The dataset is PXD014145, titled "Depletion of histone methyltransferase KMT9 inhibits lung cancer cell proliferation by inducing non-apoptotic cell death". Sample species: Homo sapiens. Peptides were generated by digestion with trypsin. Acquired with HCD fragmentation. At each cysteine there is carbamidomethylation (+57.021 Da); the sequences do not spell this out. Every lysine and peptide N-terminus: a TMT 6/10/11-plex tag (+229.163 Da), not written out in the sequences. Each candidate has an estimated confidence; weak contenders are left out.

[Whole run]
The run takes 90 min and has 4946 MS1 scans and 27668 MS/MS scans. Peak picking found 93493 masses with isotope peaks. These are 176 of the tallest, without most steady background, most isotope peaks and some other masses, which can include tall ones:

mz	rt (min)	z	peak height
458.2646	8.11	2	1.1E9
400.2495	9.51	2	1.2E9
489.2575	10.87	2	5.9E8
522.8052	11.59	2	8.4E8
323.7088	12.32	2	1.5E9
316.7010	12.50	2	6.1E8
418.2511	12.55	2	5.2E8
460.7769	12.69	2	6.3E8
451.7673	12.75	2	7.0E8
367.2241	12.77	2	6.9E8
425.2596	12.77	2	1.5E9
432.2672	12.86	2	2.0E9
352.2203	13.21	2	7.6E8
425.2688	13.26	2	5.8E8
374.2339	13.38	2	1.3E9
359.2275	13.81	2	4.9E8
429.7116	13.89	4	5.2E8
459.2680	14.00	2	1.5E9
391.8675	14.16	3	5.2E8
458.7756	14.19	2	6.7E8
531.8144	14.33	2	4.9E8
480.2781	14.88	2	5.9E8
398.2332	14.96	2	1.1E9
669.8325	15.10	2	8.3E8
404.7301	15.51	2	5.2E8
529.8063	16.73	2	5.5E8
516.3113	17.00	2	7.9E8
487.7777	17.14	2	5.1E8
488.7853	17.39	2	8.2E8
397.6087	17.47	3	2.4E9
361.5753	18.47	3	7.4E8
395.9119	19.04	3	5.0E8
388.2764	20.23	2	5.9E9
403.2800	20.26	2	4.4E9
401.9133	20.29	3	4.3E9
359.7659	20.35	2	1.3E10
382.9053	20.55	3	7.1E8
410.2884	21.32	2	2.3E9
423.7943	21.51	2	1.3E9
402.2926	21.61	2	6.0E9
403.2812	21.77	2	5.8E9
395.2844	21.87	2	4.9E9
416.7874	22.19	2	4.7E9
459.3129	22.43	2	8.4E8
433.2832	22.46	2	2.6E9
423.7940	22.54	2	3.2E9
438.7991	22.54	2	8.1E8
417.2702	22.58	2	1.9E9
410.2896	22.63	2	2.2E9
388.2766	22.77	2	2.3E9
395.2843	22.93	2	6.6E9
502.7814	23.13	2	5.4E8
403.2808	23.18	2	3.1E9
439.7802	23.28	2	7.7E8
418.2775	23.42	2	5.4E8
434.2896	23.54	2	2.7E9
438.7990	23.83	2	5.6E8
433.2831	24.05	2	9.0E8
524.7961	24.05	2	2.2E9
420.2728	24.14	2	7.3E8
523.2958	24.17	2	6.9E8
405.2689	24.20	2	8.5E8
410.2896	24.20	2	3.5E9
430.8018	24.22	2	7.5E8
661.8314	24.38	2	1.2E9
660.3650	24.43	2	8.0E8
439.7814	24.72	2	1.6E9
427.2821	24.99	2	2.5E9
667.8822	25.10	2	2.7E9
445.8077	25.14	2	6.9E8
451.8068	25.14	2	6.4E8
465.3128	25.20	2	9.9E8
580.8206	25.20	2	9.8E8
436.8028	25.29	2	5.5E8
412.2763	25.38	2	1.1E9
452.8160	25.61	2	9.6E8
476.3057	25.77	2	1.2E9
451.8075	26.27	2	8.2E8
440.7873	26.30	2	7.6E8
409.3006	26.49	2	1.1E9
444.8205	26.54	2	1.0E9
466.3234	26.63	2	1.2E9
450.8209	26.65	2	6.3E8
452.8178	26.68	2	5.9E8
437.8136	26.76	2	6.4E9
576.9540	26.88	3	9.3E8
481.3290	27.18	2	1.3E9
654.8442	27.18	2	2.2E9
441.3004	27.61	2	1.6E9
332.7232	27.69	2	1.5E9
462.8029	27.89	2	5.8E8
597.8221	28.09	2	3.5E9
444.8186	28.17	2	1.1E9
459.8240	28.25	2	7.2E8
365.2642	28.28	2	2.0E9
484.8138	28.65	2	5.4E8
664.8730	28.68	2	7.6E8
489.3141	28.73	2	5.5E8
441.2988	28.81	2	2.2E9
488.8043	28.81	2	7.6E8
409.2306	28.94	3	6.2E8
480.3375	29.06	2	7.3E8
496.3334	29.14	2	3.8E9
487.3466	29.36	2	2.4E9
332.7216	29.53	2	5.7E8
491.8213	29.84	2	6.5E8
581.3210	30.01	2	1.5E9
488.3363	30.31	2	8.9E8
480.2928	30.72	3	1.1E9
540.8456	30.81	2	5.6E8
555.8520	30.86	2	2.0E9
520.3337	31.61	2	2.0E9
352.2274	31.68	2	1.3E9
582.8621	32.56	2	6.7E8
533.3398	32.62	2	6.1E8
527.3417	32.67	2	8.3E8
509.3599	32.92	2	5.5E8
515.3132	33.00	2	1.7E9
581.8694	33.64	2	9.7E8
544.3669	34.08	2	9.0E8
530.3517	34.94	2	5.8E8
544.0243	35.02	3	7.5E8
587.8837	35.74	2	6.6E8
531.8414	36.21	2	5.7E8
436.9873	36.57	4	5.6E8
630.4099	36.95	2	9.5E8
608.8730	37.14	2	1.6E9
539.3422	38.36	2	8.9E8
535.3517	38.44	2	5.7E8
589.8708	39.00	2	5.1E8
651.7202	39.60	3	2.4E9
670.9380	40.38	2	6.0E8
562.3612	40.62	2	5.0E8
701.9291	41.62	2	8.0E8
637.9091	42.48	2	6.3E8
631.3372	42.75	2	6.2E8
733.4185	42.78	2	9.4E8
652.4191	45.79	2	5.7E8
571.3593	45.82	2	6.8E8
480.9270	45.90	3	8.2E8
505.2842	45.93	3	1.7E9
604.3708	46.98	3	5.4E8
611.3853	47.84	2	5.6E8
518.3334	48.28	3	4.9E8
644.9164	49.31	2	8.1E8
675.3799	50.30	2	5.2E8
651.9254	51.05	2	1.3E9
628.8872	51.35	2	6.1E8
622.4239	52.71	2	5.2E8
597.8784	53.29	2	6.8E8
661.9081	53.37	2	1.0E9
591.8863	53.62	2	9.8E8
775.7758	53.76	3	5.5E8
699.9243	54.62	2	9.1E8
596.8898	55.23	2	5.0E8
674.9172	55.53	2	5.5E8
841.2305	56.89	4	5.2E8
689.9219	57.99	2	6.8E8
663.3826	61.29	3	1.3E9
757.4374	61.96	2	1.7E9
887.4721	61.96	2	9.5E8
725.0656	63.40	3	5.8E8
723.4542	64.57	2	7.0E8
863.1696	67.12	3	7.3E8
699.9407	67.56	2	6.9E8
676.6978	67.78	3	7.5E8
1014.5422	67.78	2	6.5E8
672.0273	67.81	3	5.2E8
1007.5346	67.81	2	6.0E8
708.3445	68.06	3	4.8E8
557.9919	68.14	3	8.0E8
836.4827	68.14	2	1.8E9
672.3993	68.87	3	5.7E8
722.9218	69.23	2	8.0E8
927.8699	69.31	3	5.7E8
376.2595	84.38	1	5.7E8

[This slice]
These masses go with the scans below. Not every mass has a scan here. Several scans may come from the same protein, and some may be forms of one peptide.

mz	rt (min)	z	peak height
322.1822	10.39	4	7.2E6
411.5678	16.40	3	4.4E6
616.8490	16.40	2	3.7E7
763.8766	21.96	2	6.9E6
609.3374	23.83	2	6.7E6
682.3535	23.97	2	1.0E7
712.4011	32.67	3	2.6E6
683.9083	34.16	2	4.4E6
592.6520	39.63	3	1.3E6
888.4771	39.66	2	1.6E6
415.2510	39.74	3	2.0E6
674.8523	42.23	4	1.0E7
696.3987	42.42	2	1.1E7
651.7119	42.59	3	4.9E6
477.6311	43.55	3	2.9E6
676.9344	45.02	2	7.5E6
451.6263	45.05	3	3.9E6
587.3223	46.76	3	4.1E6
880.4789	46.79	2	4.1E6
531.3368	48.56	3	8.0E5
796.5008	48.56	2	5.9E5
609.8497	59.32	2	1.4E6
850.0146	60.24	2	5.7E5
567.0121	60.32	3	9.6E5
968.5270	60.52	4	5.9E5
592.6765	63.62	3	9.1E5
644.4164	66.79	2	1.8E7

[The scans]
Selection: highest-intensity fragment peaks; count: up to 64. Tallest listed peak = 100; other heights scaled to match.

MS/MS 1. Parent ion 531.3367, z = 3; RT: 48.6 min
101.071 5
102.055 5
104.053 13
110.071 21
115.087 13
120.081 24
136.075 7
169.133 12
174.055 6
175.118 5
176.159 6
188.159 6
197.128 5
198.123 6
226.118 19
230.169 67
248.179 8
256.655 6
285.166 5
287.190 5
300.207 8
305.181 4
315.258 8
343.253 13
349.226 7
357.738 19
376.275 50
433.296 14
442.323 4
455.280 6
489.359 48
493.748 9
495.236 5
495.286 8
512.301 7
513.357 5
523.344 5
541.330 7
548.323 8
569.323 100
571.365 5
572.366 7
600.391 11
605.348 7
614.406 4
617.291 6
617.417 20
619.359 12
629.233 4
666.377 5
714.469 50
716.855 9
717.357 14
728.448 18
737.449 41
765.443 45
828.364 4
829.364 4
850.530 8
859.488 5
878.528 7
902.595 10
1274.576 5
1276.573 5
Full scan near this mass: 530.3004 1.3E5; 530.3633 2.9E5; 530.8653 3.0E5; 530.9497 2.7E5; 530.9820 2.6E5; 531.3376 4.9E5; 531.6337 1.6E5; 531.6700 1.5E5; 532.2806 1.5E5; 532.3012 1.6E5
Assignments:
569.323 → b5+
230.169 → intact tag
376.275 → y1+
714.469 → y4+
489.359 → y2+
765.443 → b7+
737.449 → a7+
617.417 → y3+
226.118 → int(PQ)
357.738 → y4++
169.133 → int(PV-CO)
600.391 → y3-NH3+
850.530 → a8+
512.301 → b4+
541.330 → a5+
349.226 → y4-NH3++
878.528 → b8+
198.123 → int(PQ-CO)
455.280 → b3+
287.190 → b1+
197.128 → int(PV)
101.071 → Q immonium
666.377 → b6+
Plausible peptides:
1. GPAGGPVLPQLK: 0.99
From: Ras and Rab interactor 1 (RIN1, Q13671)

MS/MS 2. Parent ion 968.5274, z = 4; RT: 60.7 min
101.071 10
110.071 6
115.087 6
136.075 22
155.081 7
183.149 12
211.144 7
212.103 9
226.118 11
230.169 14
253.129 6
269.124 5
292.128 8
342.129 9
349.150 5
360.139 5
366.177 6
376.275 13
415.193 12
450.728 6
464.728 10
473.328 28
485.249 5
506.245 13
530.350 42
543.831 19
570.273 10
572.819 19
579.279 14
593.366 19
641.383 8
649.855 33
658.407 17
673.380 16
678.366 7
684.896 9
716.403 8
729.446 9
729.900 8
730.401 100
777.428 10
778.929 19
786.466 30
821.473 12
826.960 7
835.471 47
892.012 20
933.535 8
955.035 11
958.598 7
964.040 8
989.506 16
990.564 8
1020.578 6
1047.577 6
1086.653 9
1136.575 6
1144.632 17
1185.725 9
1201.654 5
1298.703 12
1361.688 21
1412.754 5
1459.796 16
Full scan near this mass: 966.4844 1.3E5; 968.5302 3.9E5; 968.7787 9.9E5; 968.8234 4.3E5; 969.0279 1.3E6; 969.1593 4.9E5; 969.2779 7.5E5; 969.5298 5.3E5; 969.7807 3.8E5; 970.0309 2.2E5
Assignments:
730.401 → b8++
835.471 → b10++
530.350 → y3+
649.855 → y12++
786.466 → y6+
473.328 → y2+
136.075 → Y immonium
892.012 → b11++
593.366 → b6++
572.819 → y10++
543.831 → b5++
778.929 → b9++
658.407 → y4+
1144.632 → y10+
1459.796 → b8+
673.380 → b7++
230.169 → intact tag
376.275 → y1+
1298.703 → y12+
183.149 → int(PI-CO)
955.035 → b13-H2O++
101.071 → Q immonium
212.103 → int(NP)
729.446 → y5+
1086.653 → b5+
1185.725 → b6+
641.383 → y4-NH3+
964.040 → b13++
933.535 → y7+
990.564 → y8+
292.128 → int(YQ)
678.366 → y13++
155.081 → int(GP)
211.144 → int(PI)
826.960 → b10-NH3++
958.598 → b4+
366.177 → int(PGPGG)
1020.578 → b14++
1047.577 → y9+
349.150 → int(YQG)
1201.654 → y11+
1412.754 → y14+
269.124 → int(GGPG)
Plausible peptides:
1. KELEQVCNPIISGLYQGAGGPGPGGFGAQGPK: 0.99
From: Heat shock 70 kDa protein 1A (HSPA1A, P0DMV8)

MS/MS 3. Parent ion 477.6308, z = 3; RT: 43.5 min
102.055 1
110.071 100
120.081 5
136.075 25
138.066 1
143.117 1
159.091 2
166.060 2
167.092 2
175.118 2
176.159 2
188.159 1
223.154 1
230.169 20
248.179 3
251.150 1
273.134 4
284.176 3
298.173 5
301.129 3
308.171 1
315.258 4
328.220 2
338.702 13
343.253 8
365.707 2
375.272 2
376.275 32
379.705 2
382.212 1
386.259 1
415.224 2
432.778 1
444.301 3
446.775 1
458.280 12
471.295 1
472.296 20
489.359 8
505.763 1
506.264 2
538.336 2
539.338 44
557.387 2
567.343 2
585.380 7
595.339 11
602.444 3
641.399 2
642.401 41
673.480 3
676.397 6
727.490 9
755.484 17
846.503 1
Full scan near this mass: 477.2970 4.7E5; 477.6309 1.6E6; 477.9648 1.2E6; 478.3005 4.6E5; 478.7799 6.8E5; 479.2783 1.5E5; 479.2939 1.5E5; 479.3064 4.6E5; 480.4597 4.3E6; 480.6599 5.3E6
Assignments:
110.071 → H immonium
539.338 → y2+
642.401 → b4+
376.275 → y1+
136.075 → Y immonium
472.296 → b2+
230.169 → intact tag
755.484 → b5+
338.702 → y3++
727.490 → a5+
343.253 → b1+
585.380 → b3+
676.397 → y3+
315.258 → a1+
273.134 → int(HY-CO)
444.301 → a2+
301.129 → int(HY)
557.387 → a3+
223.154 → int(LH-CO)
251.150 → int(LH)
446.775 → b6++
846.503 → y5+
308.171 → int(GLH)
102.055 → E immonium
Plausible peptides:
1. IEIGLHYK: 0.99
From: LYR motif-containing protein 1 (LYRM1, O43325)

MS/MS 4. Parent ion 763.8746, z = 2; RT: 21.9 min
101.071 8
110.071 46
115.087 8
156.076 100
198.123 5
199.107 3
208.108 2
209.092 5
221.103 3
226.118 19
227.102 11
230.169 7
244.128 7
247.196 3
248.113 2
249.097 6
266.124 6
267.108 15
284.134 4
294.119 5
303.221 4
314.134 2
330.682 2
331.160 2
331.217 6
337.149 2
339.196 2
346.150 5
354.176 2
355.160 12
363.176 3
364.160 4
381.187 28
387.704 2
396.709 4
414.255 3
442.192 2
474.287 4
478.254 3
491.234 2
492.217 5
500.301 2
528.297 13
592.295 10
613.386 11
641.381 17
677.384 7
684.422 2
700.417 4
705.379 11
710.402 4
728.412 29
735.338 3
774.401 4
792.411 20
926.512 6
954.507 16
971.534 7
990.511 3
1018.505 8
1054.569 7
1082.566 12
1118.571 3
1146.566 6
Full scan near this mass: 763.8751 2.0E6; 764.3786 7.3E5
Assignments:
156.076 → y1+
110.071 → H immonium
728.412 → b5-CH4SO+
381.187 → y3+
792.411 → b5+
226.118 → int(QP)
641.381 → b4-CH4SO+
954.507 → b7-CH4SO+
267.108 → y2-NH3+
528.297 → b3-CH4SO+
1082.566 → b8-CH4SO+
355.160 → int(PEQ)
705.379 → b4+
227.102 → int(PE)
592.295 → b3+
101.071 → Q immonium
1018.505 → b7+
230.169 → intact tag
677.384 → a4+
1146.566 → b8+
266.124 → y2-H2O+
331.217 → b1+
492.217 → y4-NH3+
198.123 → int(QP-CO)
209.092 → int(PE-H2O)
303.221 → a1+
284.134 → y2+
774.401 → b5-H2O+
364.160 → y3-NH3+
363.176 → y3-H2O+
735.338 → y6+
199.107 → int(PE-CO)
990.511 → a7+
478.254 → b2+
1118.571 → a8+
414.255 → b2-CH4SO+
491.234 → y4-H2O+
442.192 → int(SPEQ)
337.149 → int(PEQ-H2O)
314.134 → int(SPE)
354.176 → int(QPQ)
Plausible peptides:
1. TM[+15.9949]NISPEQPQH: 0.99
From: SEC23-interacting protein (SEC23IP, Q9Y6Y8)

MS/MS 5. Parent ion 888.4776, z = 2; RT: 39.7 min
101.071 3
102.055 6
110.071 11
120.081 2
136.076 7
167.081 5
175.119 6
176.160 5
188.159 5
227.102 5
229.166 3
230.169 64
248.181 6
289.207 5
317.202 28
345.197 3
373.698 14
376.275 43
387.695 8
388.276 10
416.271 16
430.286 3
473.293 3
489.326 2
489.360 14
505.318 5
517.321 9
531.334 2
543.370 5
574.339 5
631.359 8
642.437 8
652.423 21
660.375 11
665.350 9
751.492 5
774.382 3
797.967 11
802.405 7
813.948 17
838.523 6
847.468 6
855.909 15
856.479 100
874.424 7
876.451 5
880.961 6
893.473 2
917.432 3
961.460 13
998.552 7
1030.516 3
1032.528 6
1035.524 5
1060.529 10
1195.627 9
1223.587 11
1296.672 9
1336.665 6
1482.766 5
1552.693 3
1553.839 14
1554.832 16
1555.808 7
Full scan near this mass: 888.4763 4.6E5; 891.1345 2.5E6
Assignments:
856.479 → precursor-CH4SO++
230.169 → intact tag
376.275 → y1+
317.202 → b1+
652.423 → y3+
416.271 → b2+
489.360 → y2+
961.460 → b8-CH4SO+
1223.587 → b10-CH4SO+
388.276 → a2+
1060.529 → b9-CH4SO+
517.321 → b3+
1195.627 → y9-CH4SO+
631.359 → b5+
136.076 → Y immonium
874.424 → b7-CH4SO+
998.552 → y6+
838.523 → y5+
574.339 → b4+
751.492 → y4+
289.207 → a1+
489.326 → a3+
Plausible peptides:
1. SVTGGM[+15.9949]CSVYLK: 0.99
From: Transcription elongation factor SPT5 (SUPT5H, O00267)

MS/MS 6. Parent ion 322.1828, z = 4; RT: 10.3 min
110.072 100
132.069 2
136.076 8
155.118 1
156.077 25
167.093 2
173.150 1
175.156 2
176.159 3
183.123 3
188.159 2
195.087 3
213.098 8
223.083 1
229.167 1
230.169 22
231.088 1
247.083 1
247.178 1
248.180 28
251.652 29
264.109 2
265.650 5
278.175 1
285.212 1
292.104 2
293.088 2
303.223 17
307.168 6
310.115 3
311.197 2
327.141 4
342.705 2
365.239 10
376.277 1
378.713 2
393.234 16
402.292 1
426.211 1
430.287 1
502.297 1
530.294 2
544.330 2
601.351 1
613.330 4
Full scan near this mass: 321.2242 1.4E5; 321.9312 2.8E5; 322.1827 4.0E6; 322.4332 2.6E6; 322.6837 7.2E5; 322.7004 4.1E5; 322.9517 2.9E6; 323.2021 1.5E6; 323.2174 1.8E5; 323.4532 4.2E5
Assignments: no ion series assigned
Plausible peptides: no reliable match

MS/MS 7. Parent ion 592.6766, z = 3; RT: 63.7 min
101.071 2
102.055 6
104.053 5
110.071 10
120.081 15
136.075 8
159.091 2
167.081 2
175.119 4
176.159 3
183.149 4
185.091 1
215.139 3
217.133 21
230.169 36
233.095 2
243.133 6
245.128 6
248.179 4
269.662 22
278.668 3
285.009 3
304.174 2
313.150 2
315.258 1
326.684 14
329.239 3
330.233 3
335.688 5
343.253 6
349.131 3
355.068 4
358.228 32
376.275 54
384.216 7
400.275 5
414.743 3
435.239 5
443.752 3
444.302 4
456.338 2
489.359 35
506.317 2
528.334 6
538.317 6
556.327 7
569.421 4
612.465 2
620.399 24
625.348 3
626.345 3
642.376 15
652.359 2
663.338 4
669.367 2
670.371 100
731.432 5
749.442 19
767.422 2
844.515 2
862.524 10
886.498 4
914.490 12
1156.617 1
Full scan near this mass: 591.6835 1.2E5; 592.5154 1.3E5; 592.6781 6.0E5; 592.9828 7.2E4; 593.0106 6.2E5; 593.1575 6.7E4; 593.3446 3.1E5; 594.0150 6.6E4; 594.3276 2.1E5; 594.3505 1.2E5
Assignments:
670.371 → b4+
376.275 → y1+
230.169 → intact tag
489.359 → y2+
358.228 → b1+
620.399 → y3+
217.133 → int(PF-CO)
749.442 → y4+
642.376 → a4+
120.081 → F immonium
914.490 → b6+
862.524 → y5+
556.327 → b3+
245.128 → int(PF)
243.133 → int(LE)
538.317 → b3-H2O+
102.055 → E immonium
528.334 → a3+
104.053 → M immonium
731.432 → y4-H2O+
886.498 → a6+
330.233 → a1+
215.139 → int(LE-CO)
313.150 → int(PTN)
652.359 → b4-H2O+
844.515 → y5-H2O+
767.422 → b5+
101.071 → Q immonium
1156.617 → b8+
Plausible peptides:
1. QPTNPFLEMIK: 0.99
From: Sister chromatid cohesion protein PDS5 homolog B (PDS5B, Q9NTI5)

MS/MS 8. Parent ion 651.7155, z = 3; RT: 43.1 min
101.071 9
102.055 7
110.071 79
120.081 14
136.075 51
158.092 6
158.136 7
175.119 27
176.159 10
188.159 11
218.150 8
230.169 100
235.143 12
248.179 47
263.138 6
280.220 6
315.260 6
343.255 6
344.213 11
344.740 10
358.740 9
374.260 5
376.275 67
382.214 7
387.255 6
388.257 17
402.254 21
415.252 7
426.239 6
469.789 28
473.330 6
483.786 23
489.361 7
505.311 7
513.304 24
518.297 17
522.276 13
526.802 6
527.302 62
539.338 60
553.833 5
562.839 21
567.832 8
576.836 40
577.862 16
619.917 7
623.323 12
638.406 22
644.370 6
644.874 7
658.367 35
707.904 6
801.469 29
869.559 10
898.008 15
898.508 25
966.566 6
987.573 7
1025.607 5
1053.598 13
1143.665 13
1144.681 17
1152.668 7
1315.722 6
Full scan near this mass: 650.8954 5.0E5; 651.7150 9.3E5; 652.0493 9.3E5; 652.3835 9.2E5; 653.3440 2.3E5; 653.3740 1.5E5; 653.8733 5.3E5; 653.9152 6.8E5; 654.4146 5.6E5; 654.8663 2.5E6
Assignments:
230.169 → intact tag
376.275 → y1+
527.302 → b5++
539.338 → y2+
136.075 → Y immonium
576.836 → b6++
658.367 → b7++
801.469 → y4+
483.786 → b4++
638.406 → y3+
402.254 → b3++
518.297 → b5-H2O++
1053.598 → b5+
235.143 → int(VY-CO)
358.740 → b2++
567.832 → b6-H2O++
102.055 → E immonium
987.573 → y6+
1152.668 → b6+
1315.722 → b7+
707.904 → b8++
263.138 → int(VY)
966.566 → b4+
1025.607 → a5+
Plausible peptides:
1. KESYSVYVYK: 0.99
From: Histone H2B type 1-D (H2BC5, P58876) (or a close relative)

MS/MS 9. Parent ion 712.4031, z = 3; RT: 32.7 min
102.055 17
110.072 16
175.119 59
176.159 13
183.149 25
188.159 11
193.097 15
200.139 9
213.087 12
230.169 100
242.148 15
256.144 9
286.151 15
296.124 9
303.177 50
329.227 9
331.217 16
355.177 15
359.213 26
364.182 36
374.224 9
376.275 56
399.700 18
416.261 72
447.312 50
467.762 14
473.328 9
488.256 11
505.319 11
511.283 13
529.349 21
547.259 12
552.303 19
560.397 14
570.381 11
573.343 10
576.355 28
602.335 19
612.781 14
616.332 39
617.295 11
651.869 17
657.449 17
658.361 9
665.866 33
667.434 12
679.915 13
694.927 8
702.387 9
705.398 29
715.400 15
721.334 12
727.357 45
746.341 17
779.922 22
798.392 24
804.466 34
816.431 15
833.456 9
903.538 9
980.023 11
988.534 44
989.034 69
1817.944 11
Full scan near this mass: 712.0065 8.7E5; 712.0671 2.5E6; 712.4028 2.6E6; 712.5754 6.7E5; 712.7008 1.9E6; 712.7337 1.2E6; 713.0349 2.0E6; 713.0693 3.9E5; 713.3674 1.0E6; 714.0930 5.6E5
Assignments:
230.169 → intact tag
376.275 → y1+
616.332 → b6++
804.466 → y5+
665.866 → b7++
705.398 → y4+
576.355 → y3+
359.213 → b1+
779.922 → b9++
552.303 → b5++
102.055 → E immonium
746.341 → b4+
331.217 → a1+
715.400 → b8++
488.256 → b2+
617.295 → b3+
505.319 → y2+
903.538 → y6+
694.927 → y8++
Plausible peptides:
1. EEEEKQVVEAEK picked at isotope +1: 0.99
From: SEC23-interacting protein (SEC23IP, Q9Y6Y8)

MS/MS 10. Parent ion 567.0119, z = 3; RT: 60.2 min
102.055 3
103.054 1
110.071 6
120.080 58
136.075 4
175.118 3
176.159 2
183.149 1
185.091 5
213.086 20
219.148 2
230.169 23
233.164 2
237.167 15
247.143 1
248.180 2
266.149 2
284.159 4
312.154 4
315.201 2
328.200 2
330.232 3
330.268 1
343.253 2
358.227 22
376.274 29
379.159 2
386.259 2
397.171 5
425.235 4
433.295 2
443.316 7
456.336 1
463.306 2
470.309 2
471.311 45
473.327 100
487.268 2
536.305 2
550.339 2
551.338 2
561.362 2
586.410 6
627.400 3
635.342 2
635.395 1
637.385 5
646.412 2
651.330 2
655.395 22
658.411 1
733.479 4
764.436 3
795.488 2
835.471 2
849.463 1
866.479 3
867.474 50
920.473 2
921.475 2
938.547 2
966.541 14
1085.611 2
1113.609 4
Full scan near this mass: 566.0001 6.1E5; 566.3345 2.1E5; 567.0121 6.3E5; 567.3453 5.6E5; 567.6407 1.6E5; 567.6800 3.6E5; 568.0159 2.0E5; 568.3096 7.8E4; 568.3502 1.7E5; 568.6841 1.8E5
Assignments:
473.327 → y2+
120.080 → F immonium
867.474 → b6+
471.311 → b2+
376.274 → y1+
230.169 → intact tag
358.227 → b1+
655.395 → b4+
213.086 → int(PD)
237.167 → y2++
966.541 → b7+
443.316 → a2+
586.410 → y3+
185.091 → int(PS)
637.385 → b4-H2O+
397.171 → int(PSPD)
312.154 → int(PDV)
1113.609 → b8+
733.479 → y4+
627.400 → a4+
330.232 → a1+
551.338 → b3-NH3+
938.547 → a7+
219.148 → int(VF-CO)
1085.611 → a8+
849.463 → b6-H2O+
247.143 → int(VF)
Plausible peptides:
1. QIPSPDVFLPK: 0.99
From: Plasma membrane calcium-transporting ATPase 4 (ATP2B4, P23634)

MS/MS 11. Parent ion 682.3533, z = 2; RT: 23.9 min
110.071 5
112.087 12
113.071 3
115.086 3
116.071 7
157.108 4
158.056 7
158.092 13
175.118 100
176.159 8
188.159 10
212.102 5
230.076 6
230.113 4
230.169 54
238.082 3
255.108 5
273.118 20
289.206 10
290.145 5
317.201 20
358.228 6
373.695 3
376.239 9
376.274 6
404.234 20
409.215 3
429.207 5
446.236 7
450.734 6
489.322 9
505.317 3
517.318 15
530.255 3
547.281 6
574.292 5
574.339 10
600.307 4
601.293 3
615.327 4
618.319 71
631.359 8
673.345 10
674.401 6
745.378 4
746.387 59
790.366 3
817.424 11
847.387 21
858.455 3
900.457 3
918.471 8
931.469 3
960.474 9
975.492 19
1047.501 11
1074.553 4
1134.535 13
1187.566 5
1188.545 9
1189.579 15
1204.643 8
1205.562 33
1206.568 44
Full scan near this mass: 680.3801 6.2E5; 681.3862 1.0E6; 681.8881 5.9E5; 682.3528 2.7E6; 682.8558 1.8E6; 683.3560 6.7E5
Assignments:
175.118 → y1+
618.319 → y6+
746.387 → b6+
230.169 → intact tag
847.387 → y9+
317.201 → b1+
273.118 → y2-NH3+
404.234 → b2+
975.492 → b9+
517.318 → b3+
1189.579 → b11+
158.092 → y1-NH3+
112.087 → R-NH3 immonium
1047.501 → y11+
817.424 → b7+
574.339 → b4+
673.345 → precursor-H2O++
289.206 → a1+
489.322 → a3+
376.239 → a2+
960.474 → y10+
631.359 → b5+
918.471 → b8+
446.236 → y4+
547.281 → y5+
230.076 → int(GGD)
212.102 → int(ATG-H2O)
429.207 → y4-NH3+
290.145 → y2+
230.113 → int(ATG)
157.108 → y1-H2O+
600.307 → y6-H2O+
1074.553 → b10+
530.255 → y5-NH3+
790.366 → y8+
601.293 → y6-NH3+
900.457 → b8-H2O+
Plausible peptides:
1. SSLGGDATGVDR: 0.99
From: SEC23-interacting protein (SEC23IP, Q9Y6Y8)

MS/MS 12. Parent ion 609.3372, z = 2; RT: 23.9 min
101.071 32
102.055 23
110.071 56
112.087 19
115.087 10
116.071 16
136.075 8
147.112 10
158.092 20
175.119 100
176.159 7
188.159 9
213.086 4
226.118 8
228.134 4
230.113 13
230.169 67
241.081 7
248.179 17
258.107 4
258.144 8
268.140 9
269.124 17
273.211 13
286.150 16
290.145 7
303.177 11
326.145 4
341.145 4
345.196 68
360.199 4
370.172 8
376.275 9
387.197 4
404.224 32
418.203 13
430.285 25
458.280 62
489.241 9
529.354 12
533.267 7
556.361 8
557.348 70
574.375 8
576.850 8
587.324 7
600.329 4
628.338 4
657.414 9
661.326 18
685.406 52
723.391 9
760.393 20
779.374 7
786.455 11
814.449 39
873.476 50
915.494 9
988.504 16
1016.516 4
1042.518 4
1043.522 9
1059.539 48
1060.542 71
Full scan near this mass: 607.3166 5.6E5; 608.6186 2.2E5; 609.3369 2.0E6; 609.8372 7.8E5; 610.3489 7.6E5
Assignments:
175.119 → y1+
557.348 → b3+
345.196 → b1+
230.169 → intact tag
458.280 → b2+
685.406 → b4+
873.476 → y7+
814.449 → b5+
101.071 → Q immonium
404.224 → y3+
430.285 → a2+
102.055 → E immonium
158.092 → y1-NH3+
760.393 → y6+
112.087 → R-NH3 immonium
661.326 → y5+
286.150 → y2-NH3+
230.113 → int(TQ)
529.354 → a3+
786.455 → a5+
303.177 → y2+
657.414 → a4+
915.494 → b6+
533.267 → y4+
387.197 → y3-NH3+
258.107 → int(QE)
600.329 → precursor-H2O++
228.134 → int(VQ)
Plausible peptides:
1. DIVQETQR: 0.99
From: Mitotic interactor and substrate of PLK1 (MISP, Q8IVT2)

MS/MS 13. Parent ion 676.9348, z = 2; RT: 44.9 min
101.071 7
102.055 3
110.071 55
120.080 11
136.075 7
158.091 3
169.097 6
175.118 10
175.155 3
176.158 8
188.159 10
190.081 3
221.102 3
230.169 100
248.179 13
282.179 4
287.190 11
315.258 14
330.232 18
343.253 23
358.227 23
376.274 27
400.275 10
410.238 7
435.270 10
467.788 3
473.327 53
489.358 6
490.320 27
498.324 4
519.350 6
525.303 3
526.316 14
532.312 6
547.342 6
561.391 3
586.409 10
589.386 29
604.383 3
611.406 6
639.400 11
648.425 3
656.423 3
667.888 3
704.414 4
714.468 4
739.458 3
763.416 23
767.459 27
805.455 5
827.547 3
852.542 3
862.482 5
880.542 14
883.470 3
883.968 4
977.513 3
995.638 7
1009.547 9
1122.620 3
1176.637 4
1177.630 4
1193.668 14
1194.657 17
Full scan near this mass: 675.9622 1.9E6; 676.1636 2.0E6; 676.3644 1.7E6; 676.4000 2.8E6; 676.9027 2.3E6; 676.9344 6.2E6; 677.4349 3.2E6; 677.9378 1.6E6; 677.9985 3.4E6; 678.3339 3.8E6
Assignments:
230.169 → intact tag
473.327 → y2+
767.459 → b6+
376.274 → y1+
358.227 → b2+
330.232 → a2+
526.316 → b4+
880.542 → b7+
287.190 → b1+
639.400 → b5+
586.409 → y3+
410.238 → int(PALQ)
995.638 → y7+
101.071 → Q immonium
611.406 → a5+
498.324 → y7++
714.468 → y4+
282.179 → int(PAL)
739.458 → a6+
852.542 → a7+
827.547 → y5+
Plausible peptides:
1. GAPALQLPK: 0.99
From: Forkhead box protein K1 (FOXK1, P85037)
Likely interfering peptide: LGFTDVNK [z=2] - b2+ 400.275, y2+ 490.320, b3+ 547.342, y3+ 589.386, y4+ 704.414, b5+ 763.416, y5+ 805.455, b6+ 862.482, y7+ 1009.547

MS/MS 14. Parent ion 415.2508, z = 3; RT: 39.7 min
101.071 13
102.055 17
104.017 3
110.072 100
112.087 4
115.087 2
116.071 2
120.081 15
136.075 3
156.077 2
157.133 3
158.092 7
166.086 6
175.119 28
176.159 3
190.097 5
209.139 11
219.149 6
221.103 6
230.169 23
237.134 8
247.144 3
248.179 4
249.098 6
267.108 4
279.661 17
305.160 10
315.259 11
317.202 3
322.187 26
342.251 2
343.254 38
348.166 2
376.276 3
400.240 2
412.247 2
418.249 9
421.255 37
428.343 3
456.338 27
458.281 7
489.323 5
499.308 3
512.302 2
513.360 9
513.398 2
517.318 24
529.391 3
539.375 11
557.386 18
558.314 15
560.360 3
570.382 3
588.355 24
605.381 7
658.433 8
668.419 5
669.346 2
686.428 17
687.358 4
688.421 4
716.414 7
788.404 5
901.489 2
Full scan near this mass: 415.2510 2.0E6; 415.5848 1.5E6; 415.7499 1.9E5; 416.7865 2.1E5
Assignments:
110.072 → H immonium
343.254 → b1+
421.255 → y3+
175.119 → y1+
456.338 → b2+
322.187 → y2+
230.169 → intact tag
557.386 → b3+
686.428 → b4+
102.055 → E immonium
279.661 → y4++
120.081 → F immonium
558.314 → y4+
539.375 → b3-H2O+
209.139 → int(HV-CO)
315.259 → a1+
305.160 → y2-NH3+
237.134 → int(HV)
658.433 → a4+
158.092 → y1-NH3+
249.098 → int(EH-H2O)
219.149 → int(VF-CO)
668.419 → b4-H2O+
788.404 → y6+
687.358 → y5+
112.087 → R-NH3 immonium
267.108 → int(EH)
428.343 → a2+
529.391 → a3+
247.144 → int(VF)
669.346 → y5-H2O+
901.489 → y7+
412.247 → b5++
Plausible peptides:
1. LLTEHVFR: 0.99
From: Reticulon-4 receptor-like 2 (RTN4RL2, Q86UN3)

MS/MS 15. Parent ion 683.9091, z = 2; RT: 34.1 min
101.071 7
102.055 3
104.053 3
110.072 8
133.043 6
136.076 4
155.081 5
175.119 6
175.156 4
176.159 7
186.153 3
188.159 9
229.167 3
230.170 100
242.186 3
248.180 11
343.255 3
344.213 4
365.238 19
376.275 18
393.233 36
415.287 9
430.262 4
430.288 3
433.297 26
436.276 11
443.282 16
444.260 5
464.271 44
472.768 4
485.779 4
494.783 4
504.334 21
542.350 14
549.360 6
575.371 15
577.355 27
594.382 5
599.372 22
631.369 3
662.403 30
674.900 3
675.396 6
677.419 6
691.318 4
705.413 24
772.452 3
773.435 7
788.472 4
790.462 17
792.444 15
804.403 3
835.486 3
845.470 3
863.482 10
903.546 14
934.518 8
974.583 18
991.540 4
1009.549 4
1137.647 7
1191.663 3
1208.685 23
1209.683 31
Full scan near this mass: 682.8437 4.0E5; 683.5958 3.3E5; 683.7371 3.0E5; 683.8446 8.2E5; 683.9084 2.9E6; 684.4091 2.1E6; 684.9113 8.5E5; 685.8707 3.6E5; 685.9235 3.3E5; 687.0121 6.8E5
Assignments:
230.170 → intact tag
464.271 → b2+
393.233 → b1+
662.403 → y5+
577.355 → b3+
433.297 → y2+
705.413 → b4+
504.334 → y3+
365.238 → a1+
974.583 → y8+
376.275 → y1+
790.462 → y6+
575.371 → y4+
792.444 → b5+
903.546 → y7+
436.276 → a2+
863.482 → b6+
415.287 → y2-H2O+
934.518 → b7+
773.435 → y6-NH3+
101.071 → Q immonium
675.396 → precursor-NH3++
549.360 → a3+
677.419 → a4+
991.540 → b8+
136.076 → Y immonium
674.900 → precursor-H2O++
835.486 → a6+
772.452 → y6-H2O+
845.470 → b6-H2O+
Plausible peptides:
1. YALQSAAGK: 0.99
From: Sister chromatid cohesion protein PDS5 homolog B (PDS5B, Q9NTI5)

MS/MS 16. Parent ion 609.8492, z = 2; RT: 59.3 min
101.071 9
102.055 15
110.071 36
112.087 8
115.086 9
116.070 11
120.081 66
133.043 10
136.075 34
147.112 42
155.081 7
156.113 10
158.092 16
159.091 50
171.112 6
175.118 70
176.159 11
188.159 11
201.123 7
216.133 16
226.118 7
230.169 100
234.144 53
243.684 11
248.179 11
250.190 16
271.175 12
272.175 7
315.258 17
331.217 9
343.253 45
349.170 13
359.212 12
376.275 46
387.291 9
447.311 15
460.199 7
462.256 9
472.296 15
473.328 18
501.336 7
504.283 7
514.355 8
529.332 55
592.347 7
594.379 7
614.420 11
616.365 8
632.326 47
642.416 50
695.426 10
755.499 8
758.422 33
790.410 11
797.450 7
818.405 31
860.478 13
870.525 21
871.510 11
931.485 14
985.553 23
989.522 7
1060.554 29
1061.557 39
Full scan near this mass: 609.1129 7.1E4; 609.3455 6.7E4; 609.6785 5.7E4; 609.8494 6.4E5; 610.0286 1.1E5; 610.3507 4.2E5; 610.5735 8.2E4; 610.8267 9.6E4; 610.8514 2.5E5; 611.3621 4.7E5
Assignments:
230.169 → intact tag
175.118 → y1+
159.091 → W immonium
632.326 → b3+
818.405 → b4+
158.092 → y1-NH3+
472.296 → b2+
102.055 → E immonium
931.485 → b5+
860.478 → y6+
271.175 → y2-NH3+
359.212 → b1+
790.410 → a4+
133.043 → C(cam) immonium
331.217 → a1+
112.087 → R-NH3 immonium
460.199 → int(LCW)
Plausible peptides:
1. ELCWLLR: 0.98
From: Microtubule cross-linking factor 2 (MTCL2, O94964)

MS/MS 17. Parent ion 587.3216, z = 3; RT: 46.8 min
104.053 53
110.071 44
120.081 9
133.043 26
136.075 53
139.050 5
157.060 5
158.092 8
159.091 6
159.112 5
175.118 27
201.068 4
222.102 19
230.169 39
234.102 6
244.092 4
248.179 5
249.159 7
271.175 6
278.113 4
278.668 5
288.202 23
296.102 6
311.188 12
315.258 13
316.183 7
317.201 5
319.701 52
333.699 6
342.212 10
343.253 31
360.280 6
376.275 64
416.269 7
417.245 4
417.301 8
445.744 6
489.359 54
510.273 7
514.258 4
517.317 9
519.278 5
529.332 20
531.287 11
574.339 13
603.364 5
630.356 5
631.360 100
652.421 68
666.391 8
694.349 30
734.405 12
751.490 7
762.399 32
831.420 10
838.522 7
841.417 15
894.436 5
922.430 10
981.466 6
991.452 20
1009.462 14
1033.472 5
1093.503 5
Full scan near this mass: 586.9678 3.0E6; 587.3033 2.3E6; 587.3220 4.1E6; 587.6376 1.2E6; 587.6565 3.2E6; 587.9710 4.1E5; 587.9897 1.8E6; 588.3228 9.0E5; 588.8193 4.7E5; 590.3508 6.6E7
Against scan 5, this peptide measures about 16.00 Da lighter. Shared peaks include scan 5's b3+, b4+, b5+, y1+, y2+, y3+, y4+ and y5+.
Assignments:
631.360 → b5+
652.421 → y3+
376.275 → y1+
489.359 → y2+
136.075 → Y immonium
104.053 → M immonium
230.169 → intact tag
762.399 → b6+
133.043 → C(cam) immonium
991.452 → b8-H2O+
1009.462 → b8+
574.339 → b4+
734.405 → a6+
922.430 → b7+
517.317 → b3+
838.522 → y5+
751.490 → y4+
416.269 → b2+
981.466 → a8+
603.364 → a5+
317.201 → b1+
894.436 → a7+
Plausible peptides:
1. SVTGGMCSVYLK: 0.99
From: Transcription elongation factor SPT5 (SUPT5H, O00267)

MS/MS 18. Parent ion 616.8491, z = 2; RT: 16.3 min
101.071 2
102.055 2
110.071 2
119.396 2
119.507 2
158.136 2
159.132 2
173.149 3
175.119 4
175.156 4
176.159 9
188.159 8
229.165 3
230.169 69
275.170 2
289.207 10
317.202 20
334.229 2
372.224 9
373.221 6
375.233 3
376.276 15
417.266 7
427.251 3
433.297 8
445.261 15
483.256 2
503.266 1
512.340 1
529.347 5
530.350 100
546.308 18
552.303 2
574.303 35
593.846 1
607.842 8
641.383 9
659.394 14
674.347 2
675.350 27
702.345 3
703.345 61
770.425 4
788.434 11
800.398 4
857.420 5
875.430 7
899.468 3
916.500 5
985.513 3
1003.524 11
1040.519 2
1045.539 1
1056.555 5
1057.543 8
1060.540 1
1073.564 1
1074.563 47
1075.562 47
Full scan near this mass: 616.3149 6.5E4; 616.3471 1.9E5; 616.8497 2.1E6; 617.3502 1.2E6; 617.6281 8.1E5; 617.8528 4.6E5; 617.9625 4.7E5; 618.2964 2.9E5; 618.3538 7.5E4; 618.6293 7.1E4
Assignments:
530.350 → y3+
230.169 → intact tag
703.345 → b4+
574.303 → b3+
675.350 → a4+
317.202 → b1+
546.308 → a3+
445.261 → b2+
376.276 → y1+
659.394 → y4+
788.434 → y5+
289.207 → a1+
641.383 → y4-H2O+
607.842 → precursor-H2O++
433.297 → y2+
417.266 → a2+
916.500 → y6+
857.420 → b6+
770.425 → y5-H2O+
800.398 → b5+
899.468 → y6-NH3+
427.251 → b2-H2O+
101.071 → Q immonium
102.055 → E immonium
512.340 → y3-H2O+
Plausible peptides:
1. SQEEPGK: 0.99
From: Forkhead box protein K1 (FOXK1, P85037) (or a close relative)

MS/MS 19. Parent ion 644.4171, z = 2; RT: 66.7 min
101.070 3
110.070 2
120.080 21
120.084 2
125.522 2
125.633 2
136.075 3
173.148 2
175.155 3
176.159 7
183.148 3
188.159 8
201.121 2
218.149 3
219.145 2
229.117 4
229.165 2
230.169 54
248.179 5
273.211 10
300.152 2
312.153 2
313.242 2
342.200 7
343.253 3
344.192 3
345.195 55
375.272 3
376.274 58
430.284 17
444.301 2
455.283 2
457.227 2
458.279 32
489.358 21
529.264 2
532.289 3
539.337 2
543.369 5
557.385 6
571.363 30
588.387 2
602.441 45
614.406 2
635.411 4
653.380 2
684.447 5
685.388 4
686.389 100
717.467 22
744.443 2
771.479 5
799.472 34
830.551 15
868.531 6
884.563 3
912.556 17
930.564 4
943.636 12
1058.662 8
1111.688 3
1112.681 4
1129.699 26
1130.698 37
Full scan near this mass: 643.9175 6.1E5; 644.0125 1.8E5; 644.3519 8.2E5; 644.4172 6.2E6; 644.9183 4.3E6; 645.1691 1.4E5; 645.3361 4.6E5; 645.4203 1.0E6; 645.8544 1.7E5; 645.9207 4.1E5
Assignments:
686.389 → b4+
376.274 → y1+
345.195 → b1+
230.169 → intact tag
602.441 → y3+
799.472 → b5+
458.279 → b2+
571.363 → b3+
717.467 → y4+
489.358 → y2+
912.556 → b6+
430.284 → a2+
830.551 → y5+
943.636 → y6+
342.200 → int(LLD)
543.369 → a3+
771.479 → a5+
229.117 → int(LD)
635.411 → precursor-H2O++
884.563 → a6+
455.283 → int(LLDL)
201.121 → int(LD-CO)
Plausible peptides:
1. DLLDLIK: 0.60
2. DIIDIIK: 0.40
These differ only by I and L, which have the same mass.
From: Sister chromatid cohesion protein PDS5 homolog B (PDS5B, Q9NTI5) (or a close relative)

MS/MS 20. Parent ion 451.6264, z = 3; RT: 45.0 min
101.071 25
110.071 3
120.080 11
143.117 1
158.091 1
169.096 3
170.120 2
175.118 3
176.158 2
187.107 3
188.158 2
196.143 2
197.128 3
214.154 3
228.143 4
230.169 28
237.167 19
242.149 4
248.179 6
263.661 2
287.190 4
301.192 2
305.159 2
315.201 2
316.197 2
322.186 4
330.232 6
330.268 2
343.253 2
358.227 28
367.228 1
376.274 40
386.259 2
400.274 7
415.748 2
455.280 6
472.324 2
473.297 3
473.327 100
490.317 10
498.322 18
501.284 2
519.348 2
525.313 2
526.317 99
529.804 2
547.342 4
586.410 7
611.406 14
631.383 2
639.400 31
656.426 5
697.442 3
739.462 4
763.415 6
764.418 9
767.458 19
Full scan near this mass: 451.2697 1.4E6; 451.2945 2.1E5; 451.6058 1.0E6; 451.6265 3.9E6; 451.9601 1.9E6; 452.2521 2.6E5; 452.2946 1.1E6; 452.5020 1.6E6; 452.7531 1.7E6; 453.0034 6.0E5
The same neutral mass as scan 13, in a different charge state and at about the same time. Shared peaks include that scan's b2+, b4+, b5+, b6+, y1+, y2+, y3+ and y7++.
Assignments:
473.327 → y2+
526.317 → b4+
376.274 → y1+
639.400 → b5+
358.227 → b2+
230.169 → intact tag
101.071 → Q immonium
237.167 → y2++
767.458 → b6+
498.322 → y7++
611.406 → a5+
586.410 → y3+
330.232 → a2+
455.280 → b3+
242.149 → int(LQ)
739.462 → a6+
287.190 → b1+
214.154 → int(LQ-CO)
697.442 → y4-NH3+
169.096 → int(AP)
Plausible peptides:
1. GAPALQLPK: 0.99
From: Forkhead box protein K1 (FOXK1, P85037)

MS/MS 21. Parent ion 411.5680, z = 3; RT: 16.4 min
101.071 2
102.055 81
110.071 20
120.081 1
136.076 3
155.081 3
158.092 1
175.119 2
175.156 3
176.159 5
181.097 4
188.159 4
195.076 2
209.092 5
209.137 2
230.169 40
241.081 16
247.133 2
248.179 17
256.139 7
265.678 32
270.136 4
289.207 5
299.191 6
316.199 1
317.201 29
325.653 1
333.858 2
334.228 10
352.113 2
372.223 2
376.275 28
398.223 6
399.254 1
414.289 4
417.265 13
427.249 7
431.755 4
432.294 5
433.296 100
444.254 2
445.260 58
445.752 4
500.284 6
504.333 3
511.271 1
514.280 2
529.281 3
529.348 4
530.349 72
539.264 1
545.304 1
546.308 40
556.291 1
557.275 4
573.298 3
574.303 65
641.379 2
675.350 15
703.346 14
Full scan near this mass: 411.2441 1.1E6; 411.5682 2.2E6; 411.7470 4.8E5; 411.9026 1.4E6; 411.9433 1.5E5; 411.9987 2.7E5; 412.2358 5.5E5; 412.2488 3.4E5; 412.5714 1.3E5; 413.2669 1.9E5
The same neutral mass as scan 18, in a different charge state and at about the same time. Shared peaks include scan 18's b1+, b2+, b3+, b4+, y1+, y2+ and y3+.
Assignments:
433.296 → y2+
102.055 → E immonium
530.349 → y3+
574.303 → b3+
445.260 → b2+
230.169 → intact tag
546.308 → a3+
265.678 → y3++
317.201 → b1+
376.275 → y1+
675.350 → a4+
703.346 → b4+
417.265 → a2+
427.249 → b2-H2O+
289.207 → a1+
557.275 → b3-NH3+
155.081 → int(PG)
641.379 → y4-H2O+
101.071 → Q immonium
556.291 → b3-H2O+
Plausible peptides:
1. SQEEPGK: 0.98
From: Forkhead box protein K1 (FOXK1, P85037) (or a close relative)

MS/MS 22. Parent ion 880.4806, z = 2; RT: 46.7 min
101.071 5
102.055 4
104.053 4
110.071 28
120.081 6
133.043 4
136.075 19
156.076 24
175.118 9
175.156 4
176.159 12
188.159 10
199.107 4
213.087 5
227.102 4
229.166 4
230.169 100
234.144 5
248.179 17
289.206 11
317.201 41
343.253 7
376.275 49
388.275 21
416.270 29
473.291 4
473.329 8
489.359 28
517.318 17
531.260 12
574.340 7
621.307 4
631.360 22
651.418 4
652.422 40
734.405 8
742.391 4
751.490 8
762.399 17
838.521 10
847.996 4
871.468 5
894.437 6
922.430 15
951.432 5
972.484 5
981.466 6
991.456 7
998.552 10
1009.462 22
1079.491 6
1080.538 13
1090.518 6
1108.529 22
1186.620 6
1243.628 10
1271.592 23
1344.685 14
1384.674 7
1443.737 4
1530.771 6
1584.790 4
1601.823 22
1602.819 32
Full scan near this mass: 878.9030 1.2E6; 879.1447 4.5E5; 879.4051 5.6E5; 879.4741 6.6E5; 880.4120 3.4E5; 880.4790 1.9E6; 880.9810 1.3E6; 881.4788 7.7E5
The same neutral mass as scan 17, in a different charge state and at about the same time. The peaks in common include scan 17's b6+, b7+, b8+, y1+, y2+, y3+, y4+ and y5+.
Assignments:
230.169 → intact tag
376.275 → y1+
317.201 → b1+
652.422 → y3+
416.270 → b2+
489.359 → y2+
1271.592 → b10+
1009.462 → b8+
1108.529 → b9+
631.360 → b5+
388.275 → a2+
136.075 → Y immonium
762.399 → b6+
517.318 → b3+
922.430 → b7+
1344.685 → y10+
1080.538 → a9+
289.206 → a1+
998.552 → y6+
838.521 → y5+
1243.628 → y9+
734.405 → a6+
751.490 → y4+
574.340 → b4+
1384.674 → b11+
991.456 → b8-H2O+
981.466 → a8+
1090.518 → b9-H2O+
894.437 → a7+
1186.620 → y8+
871.468 → precursor-H2O++
1443.737 → y11+
104.053 → M immonium
133.043 → C(cam) immonium
Plausible peptides:
1. SVTGGMCSVYLK: 0.99
From: Transcription elongation factor SPT5 (SUPT5H, O00267)

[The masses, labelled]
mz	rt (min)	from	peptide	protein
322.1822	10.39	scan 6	unassigned	-
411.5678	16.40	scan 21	SQEEPGK	FOXK1 (or a close relative)
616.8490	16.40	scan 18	SQEEPGK	FOXK1 (or a close relative)
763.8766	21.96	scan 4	TM[+15.9949]NISPEQPQH	SEC23IP
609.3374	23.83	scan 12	DIVQETQR	MISP
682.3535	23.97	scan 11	SSLGGDATGVDR	SEC23IP
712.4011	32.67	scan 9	EEEEKQVVEAEK picked at isotope +1	SEC23IP
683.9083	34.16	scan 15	YALQSAAGK	PDS5B
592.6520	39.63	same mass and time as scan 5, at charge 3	SVTGGM[+15.9949]CSVYLK	SUPT5H
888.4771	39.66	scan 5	SVTGGM[+15.9949]CSVYLK	SUPT5H
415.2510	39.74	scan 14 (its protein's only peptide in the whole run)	LLTEHVFR	RTN4RL2 (rests on one peptide)
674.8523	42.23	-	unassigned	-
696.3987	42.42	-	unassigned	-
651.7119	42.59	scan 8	KESYSVYVYK	H2BC5 (or a close relative)
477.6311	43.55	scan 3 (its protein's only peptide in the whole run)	IEIGLHYK	LYRM1 (rests on one peptide)
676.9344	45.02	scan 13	GAPALQLPK	FOXK1
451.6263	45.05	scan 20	GAPALQLPK	FOXK1
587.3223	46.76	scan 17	SVTGGMCSVYLK	SUPT5H
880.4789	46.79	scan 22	SVTGGMCSVYLK	SUPT5H
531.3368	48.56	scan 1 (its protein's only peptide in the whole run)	GPAGGPVLPQLK	RIN1 (rests on one peptide)
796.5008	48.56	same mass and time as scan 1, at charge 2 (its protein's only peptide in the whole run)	GPAGGPVLPQLK	RIN1 (rests on one peptide)
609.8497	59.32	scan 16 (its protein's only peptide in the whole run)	ELCWLLR	MTCL2 (rests on one peptide)
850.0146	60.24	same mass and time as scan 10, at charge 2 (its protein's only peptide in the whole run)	QIPSPDVFLPK	ATP2B4 (rests on one peptide)
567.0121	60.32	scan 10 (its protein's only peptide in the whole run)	QIPSPDVFLPK	ATP2B4 (rests on one peptide)
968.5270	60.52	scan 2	KELEQVCNPIISGLYQGAGGPGPGGFGAQGPK	HSPA1A
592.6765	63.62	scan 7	QPTNPFLEMIK	PDS5B
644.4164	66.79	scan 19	DLLDLIK (I or L uncertain)	PDS5B (or a close relative)

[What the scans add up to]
- Scans 4, 9 and 11: 3 peptides of SEC23-interacting protein (SEC23IP, Q9Y6Y8). These scans cover residues 504-515, 911-922 and 990-1000 of its 1000 residues.
- Scans 7, 15 and 19: 3 peptides of Sister chromatid cohesion protein PDS5 homolog B (PDS5B, Q9NTI5). These scans cover residues 419-427, 508-514 and 592-602 of its 1447 residues. 1 of the peptides could also come from a close relative.
- Scans 13, 18, 20 and 21: 2 peptides of Forkhead box protein K1 (FOXK1, P85037). These scans cover residues 178-186 and 369-375 of its 733 residues. 1 of the peptides could also come from a close relative.